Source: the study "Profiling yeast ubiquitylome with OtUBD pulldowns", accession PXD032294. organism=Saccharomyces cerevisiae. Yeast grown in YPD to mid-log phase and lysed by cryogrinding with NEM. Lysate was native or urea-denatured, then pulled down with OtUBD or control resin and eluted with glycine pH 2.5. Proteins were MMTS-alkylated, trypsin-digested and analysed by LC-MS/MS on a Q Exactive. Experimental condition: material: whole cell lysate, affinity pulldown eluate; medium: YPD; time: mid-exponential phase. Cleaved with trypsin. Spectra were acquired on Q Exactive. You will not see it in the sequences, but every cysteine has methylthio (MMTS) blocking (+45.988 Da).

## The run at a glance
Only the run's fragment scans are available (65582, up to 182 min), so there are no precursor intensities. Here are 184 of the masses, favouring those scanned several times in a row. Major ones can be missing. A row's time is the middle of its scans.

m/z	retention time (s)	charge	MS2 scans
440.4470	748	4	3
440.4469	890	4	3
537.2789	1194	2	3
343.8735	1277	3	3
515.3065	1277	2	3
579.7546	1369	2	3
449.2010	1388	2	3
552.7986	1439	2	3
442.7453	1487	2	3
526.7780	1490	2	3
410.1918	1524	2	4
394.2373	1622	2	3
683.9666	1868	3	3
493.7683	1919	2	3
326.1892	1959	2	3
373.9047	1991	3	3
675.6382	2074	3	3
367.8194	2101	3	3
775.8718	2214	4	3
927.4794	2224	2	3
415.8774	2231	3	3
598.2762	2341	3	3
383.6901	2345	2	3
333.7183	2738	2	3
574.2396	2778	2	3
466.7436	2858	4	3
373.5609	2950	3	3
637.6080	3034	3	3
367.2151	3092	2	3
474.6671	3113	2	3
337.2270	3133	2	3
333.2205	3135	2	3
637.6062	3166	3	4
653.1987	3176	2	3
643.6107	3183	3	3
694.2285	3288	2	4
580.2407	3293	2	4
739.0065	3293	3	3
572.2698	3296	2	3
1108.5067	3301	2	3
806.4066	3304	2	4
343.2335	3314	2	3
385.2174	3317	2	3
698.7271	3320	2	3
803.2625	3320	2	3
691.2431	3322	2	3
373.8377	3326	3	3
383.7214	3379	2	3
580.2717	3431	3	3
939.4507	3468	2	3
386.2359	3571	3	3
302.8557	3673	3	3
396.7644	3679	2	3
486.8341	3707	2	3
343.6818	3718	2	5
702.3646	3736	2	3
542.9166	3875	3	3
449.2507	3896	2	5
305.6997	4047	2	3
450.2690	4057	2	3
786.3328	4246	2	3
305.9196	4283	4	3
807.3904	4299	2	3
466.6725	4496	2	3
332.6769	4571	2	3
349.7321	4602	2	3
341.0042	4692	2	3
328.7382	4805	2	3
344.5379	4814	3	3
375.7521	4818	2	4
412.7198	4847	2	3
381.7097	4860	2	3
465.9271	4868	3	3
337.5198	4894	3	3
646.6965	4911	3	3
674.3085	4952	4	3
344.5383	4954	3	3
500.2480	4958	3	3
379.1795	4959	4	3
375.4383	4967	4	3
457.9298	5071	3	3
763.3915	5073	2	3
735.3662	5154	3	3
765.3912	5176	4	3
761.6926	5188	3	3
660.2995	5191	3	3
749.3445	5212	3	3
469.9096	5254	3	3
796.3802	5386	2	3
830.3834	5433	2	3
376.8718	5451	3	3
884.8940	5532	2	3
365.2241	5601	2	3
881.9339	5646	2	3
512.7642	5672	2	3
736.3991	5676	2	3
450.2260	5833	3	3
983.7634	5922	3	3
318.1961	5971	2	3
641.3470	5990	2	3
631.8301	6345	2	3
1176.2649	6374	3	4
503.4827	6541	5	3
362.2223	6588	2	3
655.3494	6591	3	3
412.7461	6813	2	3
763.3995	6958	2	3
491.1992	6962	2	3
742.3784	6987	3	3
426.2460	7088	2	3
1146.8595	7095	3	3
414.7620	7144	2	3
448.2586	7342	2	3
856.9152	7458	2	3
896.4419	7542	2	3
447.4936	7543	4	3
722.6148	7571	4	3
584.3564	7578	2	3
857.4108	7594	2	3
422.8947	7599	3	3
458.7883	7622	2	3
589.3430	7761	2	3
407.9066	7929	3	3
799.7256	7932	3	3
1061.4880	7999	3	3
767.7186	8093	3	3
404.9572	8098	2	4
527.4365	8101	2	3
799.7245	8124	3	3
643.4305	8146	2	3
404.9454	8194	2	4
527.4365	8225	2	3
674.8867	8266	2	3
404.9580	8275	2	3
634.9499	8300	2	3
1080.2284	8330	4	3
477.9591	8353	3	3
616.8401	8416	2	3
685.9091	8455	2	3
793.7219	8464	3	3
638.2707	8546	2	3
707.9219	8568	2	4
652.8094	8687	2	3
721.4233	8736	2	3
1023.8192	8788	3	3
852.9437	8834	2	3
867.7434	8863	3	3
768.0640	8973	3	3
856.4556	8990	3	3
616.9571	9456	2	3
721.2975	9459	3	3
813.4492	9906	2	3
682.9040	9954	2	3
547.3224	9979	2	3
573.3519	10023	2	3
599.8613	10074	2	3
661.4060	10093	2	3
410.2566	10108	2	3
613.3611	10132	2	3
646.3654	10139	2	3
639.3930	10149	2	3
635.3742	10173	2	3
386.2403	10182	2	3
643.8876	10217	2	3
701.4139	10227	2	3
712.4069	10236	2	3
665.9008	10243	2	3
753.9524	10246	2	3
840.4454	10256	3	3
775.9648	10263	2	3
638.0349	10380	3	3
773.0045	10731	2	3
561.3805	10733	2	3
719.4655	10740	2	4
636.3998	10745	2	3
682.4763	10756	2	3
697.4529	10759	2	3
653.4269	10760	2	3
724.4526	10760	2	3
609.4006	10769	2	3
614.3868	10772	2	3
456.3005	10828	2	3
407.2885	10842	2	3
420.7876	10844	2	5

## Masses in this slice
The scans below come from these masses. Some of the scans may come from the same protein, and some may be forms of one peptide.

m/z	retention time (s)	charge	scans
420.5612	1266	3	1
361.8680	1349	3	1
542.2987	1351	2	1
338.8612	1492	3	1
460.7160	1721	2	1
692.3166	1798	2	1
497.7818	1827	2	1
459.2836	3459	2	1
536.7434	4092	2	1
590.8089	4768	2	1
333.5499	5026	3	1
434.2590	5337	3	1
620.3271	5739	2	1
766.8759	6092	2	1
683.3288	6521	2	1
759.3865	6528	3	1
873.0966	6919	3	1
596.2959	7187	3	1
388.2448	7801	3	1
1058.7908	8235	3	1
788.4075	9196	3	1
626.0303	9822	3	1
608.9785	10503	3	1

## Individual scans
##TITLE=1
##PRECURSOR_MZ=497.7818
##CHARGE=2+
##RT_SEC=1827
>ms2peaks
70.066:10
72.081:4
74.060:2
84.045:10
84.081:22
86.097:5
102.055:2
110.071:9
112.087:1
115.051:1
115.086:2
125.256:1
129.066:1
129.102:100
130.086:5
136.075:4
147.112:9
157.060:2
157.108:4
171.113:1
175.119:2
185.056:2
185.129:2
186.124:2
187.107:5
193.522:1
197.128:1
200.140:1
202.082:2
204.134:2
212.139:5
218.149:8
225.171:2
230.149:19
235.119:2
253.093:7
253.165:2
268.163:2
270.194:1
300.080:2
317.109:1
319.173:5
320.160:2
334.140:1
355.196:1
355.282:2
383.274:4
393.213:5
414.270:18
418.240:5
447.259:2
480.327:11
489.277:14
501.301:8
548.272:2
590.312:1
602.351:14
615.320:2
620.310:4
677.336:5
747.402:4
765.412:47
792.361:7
Rank 1: TKYTSPVAK - very high, 99%
Protein: ADP-ribosylation factor GTPase-activating protein GLO3 (GLO3, P38682)
Peak assignments: 70.07 = imm(P), 72.08 = imm(V), 74.06 = a1, 84.08 = imm(K-NH3), 129.10 = y1-H2O, 130.09 = y1-NH3, 136.08 = imm(Y), 147.11 = y1, 171.11 = VA internal, 197.13 = PV internal, 200.14 = y2-H2O, 212.14 = b2-H2O, 218.15 = y2, 230.15 = b2, 268.16 = PVA internal, 355.20 = SPVA internal, 393.21 = b3, 414.27 = y4, 447.26 = y8^2, 501.30 = y5, 602.35 = y6, 747.40 = y7-H2O, 765.41 = y7
Another precursor seems to contribute: SNDGMAVSGR, charge 2, m/z 497.22; its peaks: 175.12 = y1, 202.08 = b2, 317.11 = b3, 319.17 = y3, 418.24 = y4, 489.28 = y5, 677.34 = y7, 792.36 = y8

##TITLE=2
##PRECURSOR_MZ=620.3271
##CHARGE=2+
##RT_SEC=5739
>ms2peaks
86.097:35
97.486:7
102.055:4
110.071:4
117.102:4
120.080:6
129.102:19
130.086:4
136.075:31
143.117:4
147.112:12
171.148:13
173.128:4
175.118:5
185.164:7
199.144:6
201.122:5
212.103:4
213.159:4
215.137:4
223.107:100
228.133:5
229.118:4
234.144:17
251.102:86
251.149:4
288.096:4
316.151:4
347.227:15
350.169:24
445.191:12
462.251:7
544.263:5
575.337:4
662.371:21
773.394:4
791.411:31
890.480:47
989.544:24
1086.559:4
Rank 1: SYVVESLDISK - very high, 99%
Protein: Protein SCP160 (SCP160, P06105)
Peak assignments: 86.10 = imm(L/I), 102.06 = imm(E), 129.10 = y1-H2O, 130.09 = y1-NH3, 136.08 = imm(Y), 147.11 = y1, 171.15 = VV-CO internal, 173.13 = SL-CO internal, 199.14 = VV internal, 201.12 = SL internal, 223.11 = a2, 229.12 = VE internal, 234.14 = y2, 251.10 = b2, 316.15 = VES internal, 347.23 = y3, 350.17 = b3, 445.19 = ESLD internal, 462.25 = y4, 575.34 = y5, 662.37 = y6, 773.39 = y7-H2O, 791.41 = y7, 890.48 = y8, 989.54 = y9

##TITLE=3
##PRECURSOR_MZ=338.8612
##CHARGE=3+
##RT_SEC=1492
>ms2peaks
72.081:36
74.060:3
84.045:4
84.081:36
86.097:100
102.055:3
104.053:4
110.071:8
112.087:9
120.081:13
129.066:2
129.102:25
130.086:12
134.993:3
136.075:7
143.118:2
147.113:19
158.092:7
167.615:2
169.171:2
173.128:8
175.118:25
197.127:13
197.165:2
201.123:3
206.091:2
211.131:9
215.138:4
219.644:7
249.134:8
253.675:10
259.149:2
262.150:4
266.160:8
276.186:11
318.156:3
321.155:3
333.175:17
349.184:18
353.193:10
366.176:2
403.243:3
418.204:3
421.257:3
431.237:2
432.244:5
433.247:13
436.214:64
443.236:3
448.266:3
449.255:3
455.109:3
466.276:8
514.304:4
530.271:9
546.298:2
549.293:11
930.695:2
Rank 1: KHSILSSSR - very high, 99%
Protein: ADP-ribosylation factor GTPase-activating protein GLO3 (GLO3, P38682)
Peak assignments: 84.08 = imm(K-NH3), 86.10 = imm(L/I), 110.07 = imm(H), 112.09 = imm(R-NH3), 158.09 = y1-NH3, 173.13 = SI-CO internal, 175.12 = y1, 201.12 = SI internal, 249.13 = b2-NH3, 262.15 = y2, 266.16 = b2, 349.18 = y3, 353.19 = b3, 418.20 = y4-H2O, 436.21 = y4, 448.27 = b4-H2O, 466.28 = b4, 549.29 = y5

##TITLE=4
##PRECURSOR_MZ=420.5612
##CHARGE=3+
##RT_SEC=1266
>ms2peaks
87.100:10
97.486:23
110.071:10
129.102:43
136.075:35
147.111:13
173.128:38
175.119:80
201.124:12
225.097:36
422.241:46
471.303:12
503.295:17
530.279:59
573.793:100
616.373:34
Rank 1: LSTDSERPAKR - high, 95%
Protein: ATP-dependent DNA helicase RRM3 (RRM3, P38766)
Peak assignments: 173.13 = a2, 175.12 = y1, 201.12 = b2, 422.24 = y7^2, 471.30 = y4, 530.28 = y9^2, 573.79 = y10^2

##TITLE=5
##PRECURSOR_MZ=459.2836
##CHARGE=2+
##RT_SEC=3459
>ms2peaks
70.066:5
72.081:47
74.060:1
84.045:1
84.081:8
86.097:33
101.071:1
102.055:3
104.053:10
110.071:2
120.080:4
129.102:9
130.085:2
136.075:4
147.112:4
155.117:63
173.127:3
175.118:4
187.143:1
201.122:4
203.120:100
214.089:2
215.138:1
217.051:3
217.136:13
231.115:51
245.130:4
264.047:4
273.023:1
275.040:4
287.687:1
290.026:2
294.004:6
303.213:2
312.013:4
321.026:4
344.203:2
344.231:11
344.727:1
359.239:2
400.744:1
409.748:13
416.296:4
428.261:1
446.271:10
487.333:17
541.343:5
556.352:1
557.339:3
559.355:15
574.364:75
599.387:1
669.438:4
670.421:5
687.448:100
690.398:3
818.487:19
Rank 1: no peptide assigned

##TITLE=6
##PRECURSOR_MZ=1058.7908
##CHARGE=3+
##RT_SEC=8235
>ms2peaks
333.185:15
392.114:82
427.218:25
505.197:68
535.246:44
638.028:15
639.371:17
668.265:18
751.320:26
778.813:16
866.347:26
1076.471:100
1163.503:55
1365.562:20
Rank 1: DM[+15.9949]ELYPSELVLN[+0.9840]GQDSSDSPLDTDSDASR isolated at M+1 - high, 85%
Protein: ADP-ribosylation factor GTPase-activating protein GLO3 (GLO3, P38682)
Peak assignments: 333.19 = y3, 392.11 = b3, 427.22 = PSEL internal, 505.20 = b4, 535.25 = y5, 639.37 = PSELVL internal, 668.27 = b5, 751.32 = y7, 866.35 = y8, 1076.47 = y10, 1163.50 = y11, 1365.56 = y13

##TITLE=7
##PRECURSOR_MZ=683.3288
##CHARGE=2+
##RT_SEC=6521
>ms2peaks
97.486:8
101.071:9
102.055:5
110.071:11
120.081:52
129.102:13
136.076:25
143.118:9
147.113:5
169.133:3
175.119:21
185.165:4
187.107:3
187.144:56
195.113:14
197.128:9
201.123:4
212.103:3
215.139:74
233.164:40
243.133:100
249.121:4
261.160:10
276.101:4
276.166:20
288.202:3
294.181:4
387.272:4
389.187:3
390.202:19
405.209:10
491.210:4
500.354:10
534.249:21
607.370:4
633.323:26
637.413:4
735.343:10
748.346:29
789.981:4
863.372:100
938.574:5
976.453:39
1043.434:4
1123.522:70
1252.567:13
Rank 1: LEFIDDVEETR - very high, 99%
Protein: Serine/threonine protein kinase KIN1 (KIN1, P13185)
Peak assignments: 102.06 = imm(E), 120.08 = imm(F), 175.12 = y1, 215.14 = a2, 233.16 = FI-CO internal, 243.13 = b2, 261.16 = FI internal, 276.17 = y2, 390.20 = b3, 405.21 = y3, 491.21 = FIDD internal, 534.25 = y4, 633.32 = y5, 748.35 = y6, 863.37 = y7, 976.45 = y8, 1123.52 = y9, 1252.57 = y10

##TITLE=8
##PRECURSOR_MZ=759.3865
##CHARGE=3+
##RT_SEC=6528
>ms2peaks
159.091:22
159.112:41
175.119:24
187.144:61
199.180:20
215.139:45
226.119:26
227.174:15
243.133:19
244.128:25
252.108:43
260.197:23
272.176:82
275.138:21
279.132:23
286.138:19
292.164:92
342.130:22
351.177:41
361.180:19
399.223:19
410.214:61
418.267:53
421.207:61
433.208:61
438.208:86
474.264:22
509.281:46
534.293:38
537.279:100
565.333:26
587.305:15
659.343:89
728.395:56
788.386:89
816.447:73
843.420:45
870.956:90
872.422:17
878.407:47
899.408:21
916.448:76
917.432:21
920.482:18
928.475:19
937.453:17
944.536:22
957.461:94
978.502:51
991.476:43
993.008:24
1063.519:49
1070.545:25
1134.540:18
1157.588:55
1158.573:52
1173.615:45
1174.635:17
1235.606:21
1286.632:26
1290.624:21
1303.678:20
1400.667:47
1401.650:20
Rank 1: YKEIVDKNESLNDYFTGIK - very high, 99%
Protein: YAP1-binding protein 1 (YBP1, P38315)
Peak assignments: 159.11 = y3^2, 260.20 = y2, 275.14 = b2-NH3, 292.16 = b2, 418.27 = y4, 421.21 = b3, 534.29 = b4, 565.33 = y5, 728.40 = y6, 843.42 = y7, 928.48 = y16^2, 957.46 = y8, 993.01 = y17^2, 1070.55 = y9, 1157.59 = y10, 1286.63 = y11, 1400.67 = y12

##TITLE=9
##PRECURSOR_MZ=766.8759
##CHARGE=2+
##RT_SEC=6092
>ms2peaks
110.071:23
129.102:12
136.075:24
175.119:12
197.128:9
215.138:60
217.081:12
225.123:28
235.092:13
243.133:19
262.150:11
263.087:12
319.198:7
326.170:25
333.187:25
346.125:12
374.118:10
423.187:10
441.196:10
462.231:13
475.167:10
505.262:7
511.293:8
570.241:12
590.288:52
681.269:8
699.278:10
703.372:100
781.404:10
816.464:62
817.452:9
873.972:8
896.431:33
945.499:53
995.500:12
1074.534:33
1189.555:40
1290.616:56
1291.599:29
Rank 1: ELTDEEILQEASR - very high, 99%
Protein: Serine/threonine protein kinase KIN1 (KIN1, P13185)
Peak assignments: 175.12 = y1, 215.14 = a2, 217.08 = TD internal, 225.12 = b2-H2O, 243.13 = b2, 262.15 = y2, 326.17 = b3-H2O, 333.19 = y3, 346.13 = TDE internal, 374.12 = DEE internal, 441.20 = b4-H2O, 462.23 = y4, 475.17 = TDEE internal, 570.24 = b5-H2O, 590.29 = y5, 699.28 = b6-H2O, 703.37 = y6, 945.50 = y8, 1074.53 = y9, 1290.62 = y11

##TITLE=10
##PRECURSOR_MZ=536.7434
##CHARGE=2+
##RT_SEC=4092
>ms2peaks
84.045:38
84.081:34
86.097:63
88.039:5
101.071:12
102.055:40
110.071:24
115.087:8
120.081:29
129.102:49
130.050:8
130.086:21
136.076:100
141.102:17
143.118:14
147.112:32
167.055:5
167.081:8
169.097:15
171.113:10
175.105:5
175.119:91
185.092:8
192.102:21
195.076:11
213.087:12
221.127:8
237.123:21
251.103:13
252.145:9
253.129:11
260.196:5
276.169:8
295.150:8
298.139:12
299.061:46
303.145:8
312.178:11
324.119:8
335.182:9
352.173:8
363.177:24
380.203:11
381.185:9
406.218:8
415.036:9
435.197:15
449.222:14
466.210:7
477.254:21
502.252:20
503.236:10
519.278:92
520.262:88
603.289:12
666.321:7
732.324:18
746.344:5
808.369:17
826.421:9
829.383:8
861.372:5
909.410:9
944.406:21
Rank 1: YTNEVCAVK - very high, 99%
Protein: Serine/threonine protein kinase KIN1 (KIN1, P13185)
Peak assignments: 84.05 = imm(E-H2O), 84.08 = imm(K-NH3), 102.06 = imm(E), 129.10 = y1-H2O, 130.09 = y1-NH3, 136.08 = imm(Y), 147.11 = y1, 237.12 = a2, 466.21 = y4, 808.37 = y7, 909.41 = y8

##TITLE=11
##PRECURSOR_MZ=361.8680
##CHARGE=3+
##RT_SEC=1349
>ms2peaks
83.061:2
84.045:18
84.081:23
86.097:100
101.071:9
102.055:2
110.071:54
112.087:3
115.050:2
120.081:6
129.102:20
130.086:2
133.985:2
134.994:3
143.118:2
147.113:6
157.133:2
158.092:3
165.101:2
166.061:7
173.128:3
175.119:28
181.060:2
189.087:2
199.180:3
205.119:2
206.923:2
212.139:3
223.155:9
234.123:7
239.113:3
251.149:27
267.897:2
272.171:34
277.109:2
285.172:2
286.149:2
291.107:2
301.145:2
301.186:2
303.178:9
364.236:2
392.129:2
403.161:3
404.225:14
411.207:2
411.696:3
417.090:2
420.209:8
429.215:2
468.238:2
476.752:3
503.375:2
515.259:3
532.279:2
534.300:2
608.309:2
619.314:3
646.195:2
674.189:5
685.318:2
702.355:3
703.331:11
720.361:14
Rank 1: ILHTSQTQR - very high, 99%
Protein: Sister chromatid cohesion protein PDS5 (PDS5, Q04264)
Peak assignments: 84.05 = imm(Q-NH3), 86.10 = imm(L/I), 101.07 = imm(Q), 110.07 = imm(H), 112.09 = imm(R-NH3), 158.09 = y1-NH3, 175.12 = y1, 189.09 = TS internal, 199.18 = a2, 223.16 = LH-CO internal, 239.11 = HT internal, 251.15 = LH internal, 286.15 = y2-NH3, 303.18 = y2, 364.24 = b3, 404.23 = y3, 420.21 = y7-H2O^2, 429.22 = y7^2, 476.75 = y8-H2O^2, 515.26 = y4-NH3, 532.28 = y4, 534.30 = b5-H2O, 619.31 = y5, 702.36 = y6-H2O, 703.33 = y6-NH3, 720.36 = y6

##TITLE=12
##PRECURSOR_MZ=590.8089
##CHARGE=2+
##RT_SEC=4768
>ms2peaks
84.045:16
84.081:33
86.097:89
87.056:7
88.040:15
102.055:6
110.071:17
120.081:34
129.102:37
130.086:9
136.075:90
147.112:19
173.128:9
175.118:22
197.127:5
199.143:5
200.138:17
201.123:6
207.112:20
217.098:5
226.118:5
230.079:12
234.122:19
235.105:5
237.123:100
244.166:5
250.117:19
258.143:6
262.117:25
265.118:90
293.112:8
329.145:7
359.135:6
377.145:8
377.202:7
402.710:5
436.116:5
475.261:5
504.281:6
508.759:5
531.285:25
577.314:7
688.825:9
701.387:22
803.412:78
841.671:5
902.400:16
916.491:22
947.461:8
Rank 1: TYIPESLTEK - very high, 99%
Protein: Sister chromatid cohesion protein PDS5 (PDS5, Q04264)
Peak assignments: 84.05 = imm(E-H2O), 84.08 = imm(K-NH3), 86.10 = imm(L/I), 102.06 = imm(E), 129.10 = y1-H2O, 130.09 = y1-NH3, 136.08 = imm(Y), 147.11 = y1, 173.13 = SL-CO internal, 201.12 = SL internal, 237.12 = a2, 258.14 = y2-H2O, 265.12 = b2, 377.20 = y3, 577.31 = y5, 803.41 = y7, 916.49 = y8

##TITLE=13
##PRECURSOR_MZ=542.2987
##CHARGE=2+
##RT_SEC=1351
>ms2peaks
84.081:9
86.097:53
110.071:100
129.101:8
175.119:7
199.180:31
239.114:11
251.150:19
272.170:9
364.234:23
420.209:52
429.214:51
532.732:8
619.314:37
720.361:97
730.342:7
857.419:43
The same neutral mass as scan 11, at another charge and at about the same time. Recurring here: that scan's b3, y1, y5, y6 and y7^2.
Rank 1: ILHTSQTQR - very high, 99%
Protein: Sister chromatid cohesion protein PDS5 (PDS5, Q04264)
Peak assignments: 86.10 = imm(L/I), 110.07 = imm(H), 175.12 = y1, 199.18 = a2, 239.11 = HT internal, 251.15 = LH internal, 364.23 = b3, 420.21 = y7-H2O^2, 429.21 = y7^2, 619.31 = y5, 720.36 = y6, 857.42 = y7

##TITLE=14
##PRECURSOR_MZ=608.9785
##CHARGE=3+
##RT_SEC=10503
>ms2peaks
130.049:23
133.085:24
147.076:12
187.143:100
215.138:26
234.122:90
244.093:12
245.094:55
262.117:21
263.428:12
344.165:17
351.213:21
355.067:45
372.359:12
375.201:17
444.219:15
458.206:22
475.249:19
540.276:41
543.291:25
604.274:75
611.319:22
Rank 1: NFISVLESFLAPM[+15.9949]VNQ - moderate, 80%
Protein: Trafficking protein particle complex subunit BET5 (BET5, Q03630), if the peptide is right
Peak assignments: 130.05 = y1-NH3, 147.08 = y1, 234.12 = a2, 244.09 = y2-NH3, 245.09 = b2-NH3, 262.12 = b2, 344.17 = PM[+15.9949]V internal, 375.20 = b3, 444.22 = b4-H2O, 458.21 = PM[+15.9949]VN internal, 540.28 = y5-CH4SO, 543.29 = b5-H2O, 604.27 = y5, 611.32 = y6-CH4SO

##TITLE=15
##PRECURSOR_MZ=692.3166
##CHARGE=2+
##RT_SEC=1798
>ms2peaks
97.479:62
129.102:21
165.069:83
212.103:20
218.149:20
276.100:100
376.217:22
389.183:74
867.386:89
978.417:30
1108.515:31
Rank 1: M[+15.9949]QLQGEM[+15.9949]SASAAK - high, 90%
Protein: Mitochondrial oxaloacetate transport protein (OAC1, P32332)
Peak assignments: 129.10 = y1-H2O, 212.10 = b2-CH4SO, 218.15 = y2, 276.10 = b2, 376.22 = y4, 389.18 = b3, 867.39 = y9, 978.42 = y10-NH3, 1108.52 = y11

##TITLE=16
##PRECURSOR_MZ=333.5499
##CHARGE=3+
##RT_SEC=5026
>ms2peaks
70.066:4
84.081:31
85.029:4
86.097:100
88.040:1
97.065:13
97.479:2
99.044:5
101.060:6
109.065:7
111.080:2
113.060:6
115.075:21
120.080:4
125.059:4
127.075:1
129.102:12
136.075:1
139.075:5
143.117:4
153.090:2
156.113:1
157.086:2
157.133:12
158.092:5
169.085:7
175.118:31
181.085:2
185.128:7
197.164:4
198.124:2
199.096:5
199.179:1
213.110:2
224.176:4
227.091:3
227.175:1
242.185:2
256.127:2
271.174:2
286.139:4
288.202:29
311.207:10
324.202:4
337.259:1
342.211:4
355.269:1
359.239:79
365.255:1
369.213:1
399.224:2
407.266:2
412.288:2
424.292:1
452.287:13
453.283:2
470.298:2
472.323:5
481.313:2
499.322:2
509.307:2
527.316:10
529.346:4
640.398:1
Rank 1: KILNEIIR - high, 90%
Protein: Protein SCP160 (SCP160, P06105)
Peak assignments: 84.08 = imm(K-NH3), 86.10 = imm(L/I), 158.09 = y1-NH3, 175.12 = y1, 224.18 = b2-H2O, 242.19 = b2, 271.17 = y2-NH3, 288.20 = y2, 337.26 = b3-H2O, 355.27 = b3, 452.29 = b4-NH3

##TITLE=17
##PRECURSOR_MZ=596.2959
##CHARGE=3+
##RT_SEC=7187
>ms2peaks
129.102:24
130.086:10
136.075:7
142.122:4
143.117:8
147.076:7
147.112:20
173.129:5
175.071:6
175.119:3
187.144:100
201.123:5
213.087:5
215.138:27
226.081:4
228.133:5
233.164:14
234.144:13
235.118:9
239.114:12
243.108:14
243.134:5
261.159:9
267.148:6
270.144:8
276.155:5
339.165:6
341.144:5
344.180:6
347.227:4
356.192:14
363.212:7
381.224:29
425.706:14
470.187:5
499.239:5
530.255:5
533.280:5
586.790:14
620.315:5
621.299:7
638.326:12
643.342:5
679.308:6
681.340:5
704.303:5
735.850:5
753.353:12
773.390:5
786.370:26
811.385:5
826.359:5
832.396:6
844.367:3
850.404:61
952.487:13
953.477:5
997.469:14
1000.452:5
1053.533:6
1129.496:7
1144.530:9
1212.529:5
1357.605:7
Rank 1: SSLNQLFFPDQEPHK - very high, 99%
Protein: Mitochondrial oxaloacetate transport protein (OAC1, P32332)
Peak assignments: 129.10 = y1-H2O, 130.09 = y1-NH3, 147.08 = a2, 147.11 = y1, 175.07 = b2, 267.15 = y2-NH3, 270.14 = b3-H2O, 341.14 = PDQ internal, 356.19 = LNQ internal, 363.21 = y3-H2O, 381.22 = y3, 425.71 = y7^2, 470.19 = PDQE internal, 499.24 = y8^2, 530.26 = b5, 620.32 = y5-H2O, 621.30 = y5-NH3, 638.33 = y5, 643.34 = b6, 704.30 = PDQEPH internal, 753.35 = y6, 773.39 = b7-NH3, 832.40 = y7-H2O, 850.40 = y7, 997.47 = y8, 1144.53 = y9

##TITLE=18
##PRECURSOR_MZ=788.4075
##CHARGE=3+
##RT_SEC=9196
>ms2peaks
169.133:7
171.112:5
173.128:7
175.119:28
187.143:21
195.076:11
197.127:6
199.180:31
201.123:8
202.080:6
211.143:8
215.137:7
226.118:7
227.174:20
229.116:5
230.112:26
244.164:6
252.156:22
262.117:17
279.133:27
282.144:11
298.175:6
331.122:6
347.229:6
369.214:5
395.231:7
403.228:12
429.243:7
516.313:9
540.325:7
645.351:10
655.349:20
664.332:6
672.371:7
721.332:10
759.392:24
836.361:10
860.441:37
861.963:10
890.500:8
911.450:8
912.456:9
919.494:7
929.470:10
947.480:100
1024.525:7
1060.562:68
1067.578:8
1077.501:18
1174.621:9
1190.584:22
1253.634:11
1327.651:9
Rank 1: FNSPIISTSDQLISTNELLDR - very high, 99%
Protein: Sister chromatid cohesion protein PDS5 (PDS5, Q04264)
Peak assignments: 173.13 = IS-CO internal, 175.12 = y1, 199.18 = II-CO internal, 201.12 = IS internal, 202.08 = NS internal, 211.14 = PI internal, 227.17 = II internal, 229.12 = LD internal, 262.12 = b2, 298.18 = SPI internal, 331.12 = SDQ internal, 403.23 = y3, 516.31 = y4, 645.35 = y5, 655.35 = b6-NH3, 672.37 = b6, 759.39 = b7, 860.44 = b8, 929.47 = b9-H2O, 947.48 = b9, 1060.56 = y9, 1190.58 = b11

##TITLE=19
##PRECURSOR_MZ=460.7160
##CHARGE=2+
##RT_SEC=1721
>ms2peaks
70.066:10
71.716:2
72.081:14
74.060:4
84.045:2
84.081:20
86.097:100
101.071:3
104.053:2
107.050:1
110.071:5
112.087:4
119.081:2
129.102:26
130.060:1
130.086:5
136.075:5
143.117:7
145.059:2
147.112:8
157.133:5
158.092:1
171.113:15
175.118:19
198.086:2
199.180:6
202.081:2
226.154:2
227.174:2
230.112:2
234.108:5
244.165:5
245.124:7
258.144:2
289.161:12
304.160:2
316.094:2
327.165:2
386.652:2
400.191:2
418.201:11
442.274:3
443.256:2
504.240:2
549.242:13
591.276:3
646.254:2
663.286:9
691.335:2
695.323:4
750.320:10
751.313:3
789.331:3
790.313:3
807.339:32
Rank 1: LGSNMENR - very high, 99%
Protein: ADP-ribosylation factor GTPase-activating protein GLO3 (GLO3, P38682)
Peak assignments: 84.05 = imm(E-H2O), 86.10 = imm(L/I), 104.05 = imm(M), 112.09 = imm(R-NH3), 143.12 = a2, 145.06 = GS internal, 158.09 = y1-NH3, 171.11 = b2, 175.12 = y1, 202.08 = SN internal, 258.14 = b3, 289.16 = y2, 400.19 = y3-H2O, 418.20 = y3, 549.24 = y4, 646.25 = y5-NH3, 663.29 = y5, 750.32 = y6, 789.33 = y7-H2O, 790.31 = y7-NH3, 807.34 = y7

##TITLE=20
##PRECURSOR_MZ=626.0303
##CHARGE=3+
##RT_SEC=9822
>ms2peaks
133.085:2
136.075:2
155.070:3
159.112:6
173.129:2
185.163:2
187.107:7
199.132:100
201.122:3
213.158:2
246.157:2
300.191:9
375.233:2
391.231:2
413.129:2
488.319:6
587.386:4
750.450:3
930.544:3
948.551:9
Rank 1: SVLVSIITDPTYVLLSR - high, 90%
Protein: Serine/threonine protein kinase KIN1 (KIN1, P13185)
Peak assignments: 136.08 = imm(Y), 159.11 = a2, 187.11 = b2, 300.19 = b3, 375.23 = y3, 488.32 = y4, 587.39 = y5, 750.45 = y6, 930.54 = y8-H2O, 948.55 = y8

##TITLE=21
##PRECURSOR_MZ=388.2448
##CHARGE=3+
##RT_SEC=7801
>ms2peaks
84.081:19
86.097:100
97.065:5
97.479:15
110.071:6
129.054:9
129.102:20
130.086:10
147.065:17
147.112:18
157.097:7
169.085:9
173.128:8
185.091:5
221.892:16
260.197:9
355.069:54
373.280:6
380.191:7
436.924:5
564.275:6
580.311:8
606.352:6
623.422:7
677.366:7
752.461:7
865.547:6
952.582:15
Rank 1: LPSLEHLLLK - very high, 99%
Protein: Ubiquinone biosynthesis protein COQ9, mitochondrial (COQ9, Q05779)
Peak assignments: 84.08 = imm(K-NH3), 86.10 = imm(L/I), 110.07 = imm(H), 129.10 = y1-H2O, 130.09 = y1-NH3, 147.11 = y1, 157.10 = PS-CO internal, 185.09 = PS internal, 260.20 = y2, 373.28 = y3, 380.19 = LEH internal, 564.28 = PSLEH internal, 623.42 = y5, 677.37 = b6, 752.46 = y6, 865.55 = y7, 952.58 = y8

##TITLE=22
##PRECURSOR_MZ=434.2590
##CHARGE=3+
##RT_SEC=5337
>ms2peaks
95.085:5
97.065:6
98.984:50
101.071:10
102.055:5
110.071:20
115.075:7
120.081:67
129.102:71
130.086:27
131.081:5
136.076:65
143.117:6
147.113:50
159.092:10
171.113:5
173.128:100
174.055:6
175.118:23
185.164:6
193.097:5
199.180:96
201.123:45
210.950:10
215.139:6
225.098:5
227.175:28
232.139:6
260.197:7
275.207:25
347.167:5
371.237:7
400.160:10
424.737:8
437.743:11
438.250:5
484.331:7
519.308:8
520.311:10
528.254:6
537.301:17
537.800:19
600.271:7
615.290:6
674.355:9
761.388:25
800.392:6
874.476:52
Rank 1: LLTVLSHFDKK - very high, 99%
Protein: Sister chromatid cohesion protein PDS5 (PDS5, Q04264)
Peak assignments: 110.07 = imm(H), 120.08 = imm(F), 129.10 = y1-H2O, 130.09 = y1-NH3, 147.11 = y1, 173.13 = TV-CO internal, 199.18 = a2, 201.12 = TV internal, 215.14 = LT internal, 225.10 = SH internal, 227.18 = b2, 275.21 = y2, 400.16 = HFD internal, 437.74 = y7^2, 528.25 = HFDK internal, 537.30 = y4, 537.80 = y9^2, 674.36 = y5, 761.39 = y6, 874.48 = y7

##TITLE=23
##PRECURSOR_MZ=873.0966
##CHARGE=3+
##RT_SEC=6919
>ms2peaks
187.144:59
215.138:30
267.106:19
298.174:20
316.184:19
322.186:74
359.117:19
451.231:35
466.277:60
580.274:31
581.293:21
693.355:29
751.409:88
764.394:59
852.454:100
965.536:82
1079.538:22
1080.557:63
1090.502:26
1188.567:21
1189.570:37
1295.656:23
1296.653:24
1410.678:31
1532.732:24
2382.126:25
Rank 1: ALHEELASLDQDNTDLTGLDKYR - very high, 99%
Protein: Sister chromatid cohesion protein PDS5 (PDS5, Q04264)
Peak assignments: 187.14 = LT-CO internal, 215.14 = LT internal, 267.11 = HE internal, 322.19 = b3, 359.12 = DQD internal, 451.23 = b4, 466.28 = y3, 580.27 = b5, 581.29 = y4, 693.36 = b6, 751.41 = y6, 764.39 = b7, 852.45 = y7, 965.54 = y8, 1079.54 = b10, 1080.56 = y9, 1189.57 = b11-H2O, 1295.66 = y11, 1296.65 = y11 iso1, 1410.68 = y12

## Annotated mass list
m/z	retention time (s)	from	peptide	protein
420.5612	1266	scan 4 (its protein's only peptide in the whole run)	LSTDSERPAKR	RRM3 (rests on one peptide)
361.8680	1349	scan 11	ILHTSQTQR	PDS5
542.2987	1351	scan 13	ILHTSQTQR	PDS5
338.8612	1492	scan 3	KHSILSSSR	GLO3
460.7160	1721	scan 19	LGSNMENR	GLO3
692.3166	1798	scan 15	M[+15.9949]QLQGEM[+15.9949]SASAAK	OAC1
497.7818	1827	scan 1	TKYTSPVAK	GLO3
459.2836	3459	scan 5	unassigned	-
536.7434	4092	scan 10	YTNEVCAVK	KIN1
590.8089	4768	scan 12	TYIPESLTEK	PDS5
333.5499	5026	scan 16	KILNEIIR	SCP160
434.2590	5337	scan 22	LLTVLSHFDKK	PDS5
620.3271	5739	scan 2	SYVVESLDISK	SCP160
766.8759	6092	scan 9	ELTDEEILQEASR	KIN1
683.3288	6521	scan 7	LEFIDDVEETR	KIN1
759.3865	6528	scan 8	YKEIVDKNESLNDYFTGIK	YBP1
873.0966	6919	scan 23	ALHEELASLDQDNTDLTGLDKYR	PDS5
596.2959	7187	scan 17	SSLNQLFFPDQEPHK	OAC1
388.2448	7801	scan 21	LPSLEHLLLK	COQ9
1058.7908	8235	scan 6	DM[+15.9949]ELYPSELVLN[+0.9840]GQDSSDSPLDTDSDASR isolated at M+1	GLO3
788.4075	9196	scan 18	FNSPIISTSDQLISTNELLDR	PDS5
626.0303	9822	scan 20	SVLVSIITDPTYVLLSR	KIN1
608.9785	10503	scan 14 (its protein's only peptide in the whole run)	NFISVLESFLAPM[+15.9949]VNQ (uncertain)	BET5, if the peptide is right (rests on one peptide)

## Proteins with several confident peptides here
- Scans 1, 3, 6 and 19: 4 peptides of ADP-ribosylation factor GTPase-activating protein GLO3 (GLO3, P38682). These scans cover residues 22-29, 114-122, 135-163 and 235-243 of its 493 residues.
- Scans 2 and 16: 2 peptides of Protein SCP160 (SCP160, P06105). These scans cover residues 388-398 and 1000-1007 of its 1222 residues.
- Scans 7, 9, 10 and 20: 4 peptides of Serine/threonine protein kinase KIN1 (KIN1, P13185). These scans cover residues 141-149, 432-459 and 862-874 of its 1064 residues.
- Scans 11, 12, 13, 18, 22 and 23: 5 peptides of Sister chromatid cohesion protein PDS5 (PDS5, Q04264). These scans cover residues 11-31, 34-56, 490-500, 1162-1171 and 1183-1191 of its 1277 residues.
- Scans 15 and 17: 2 peptides of Mitochondrial oxaloacetate transport protein (OAC1, P32332). These scans cover residues 50-62 and 110-124 of its 324 residues.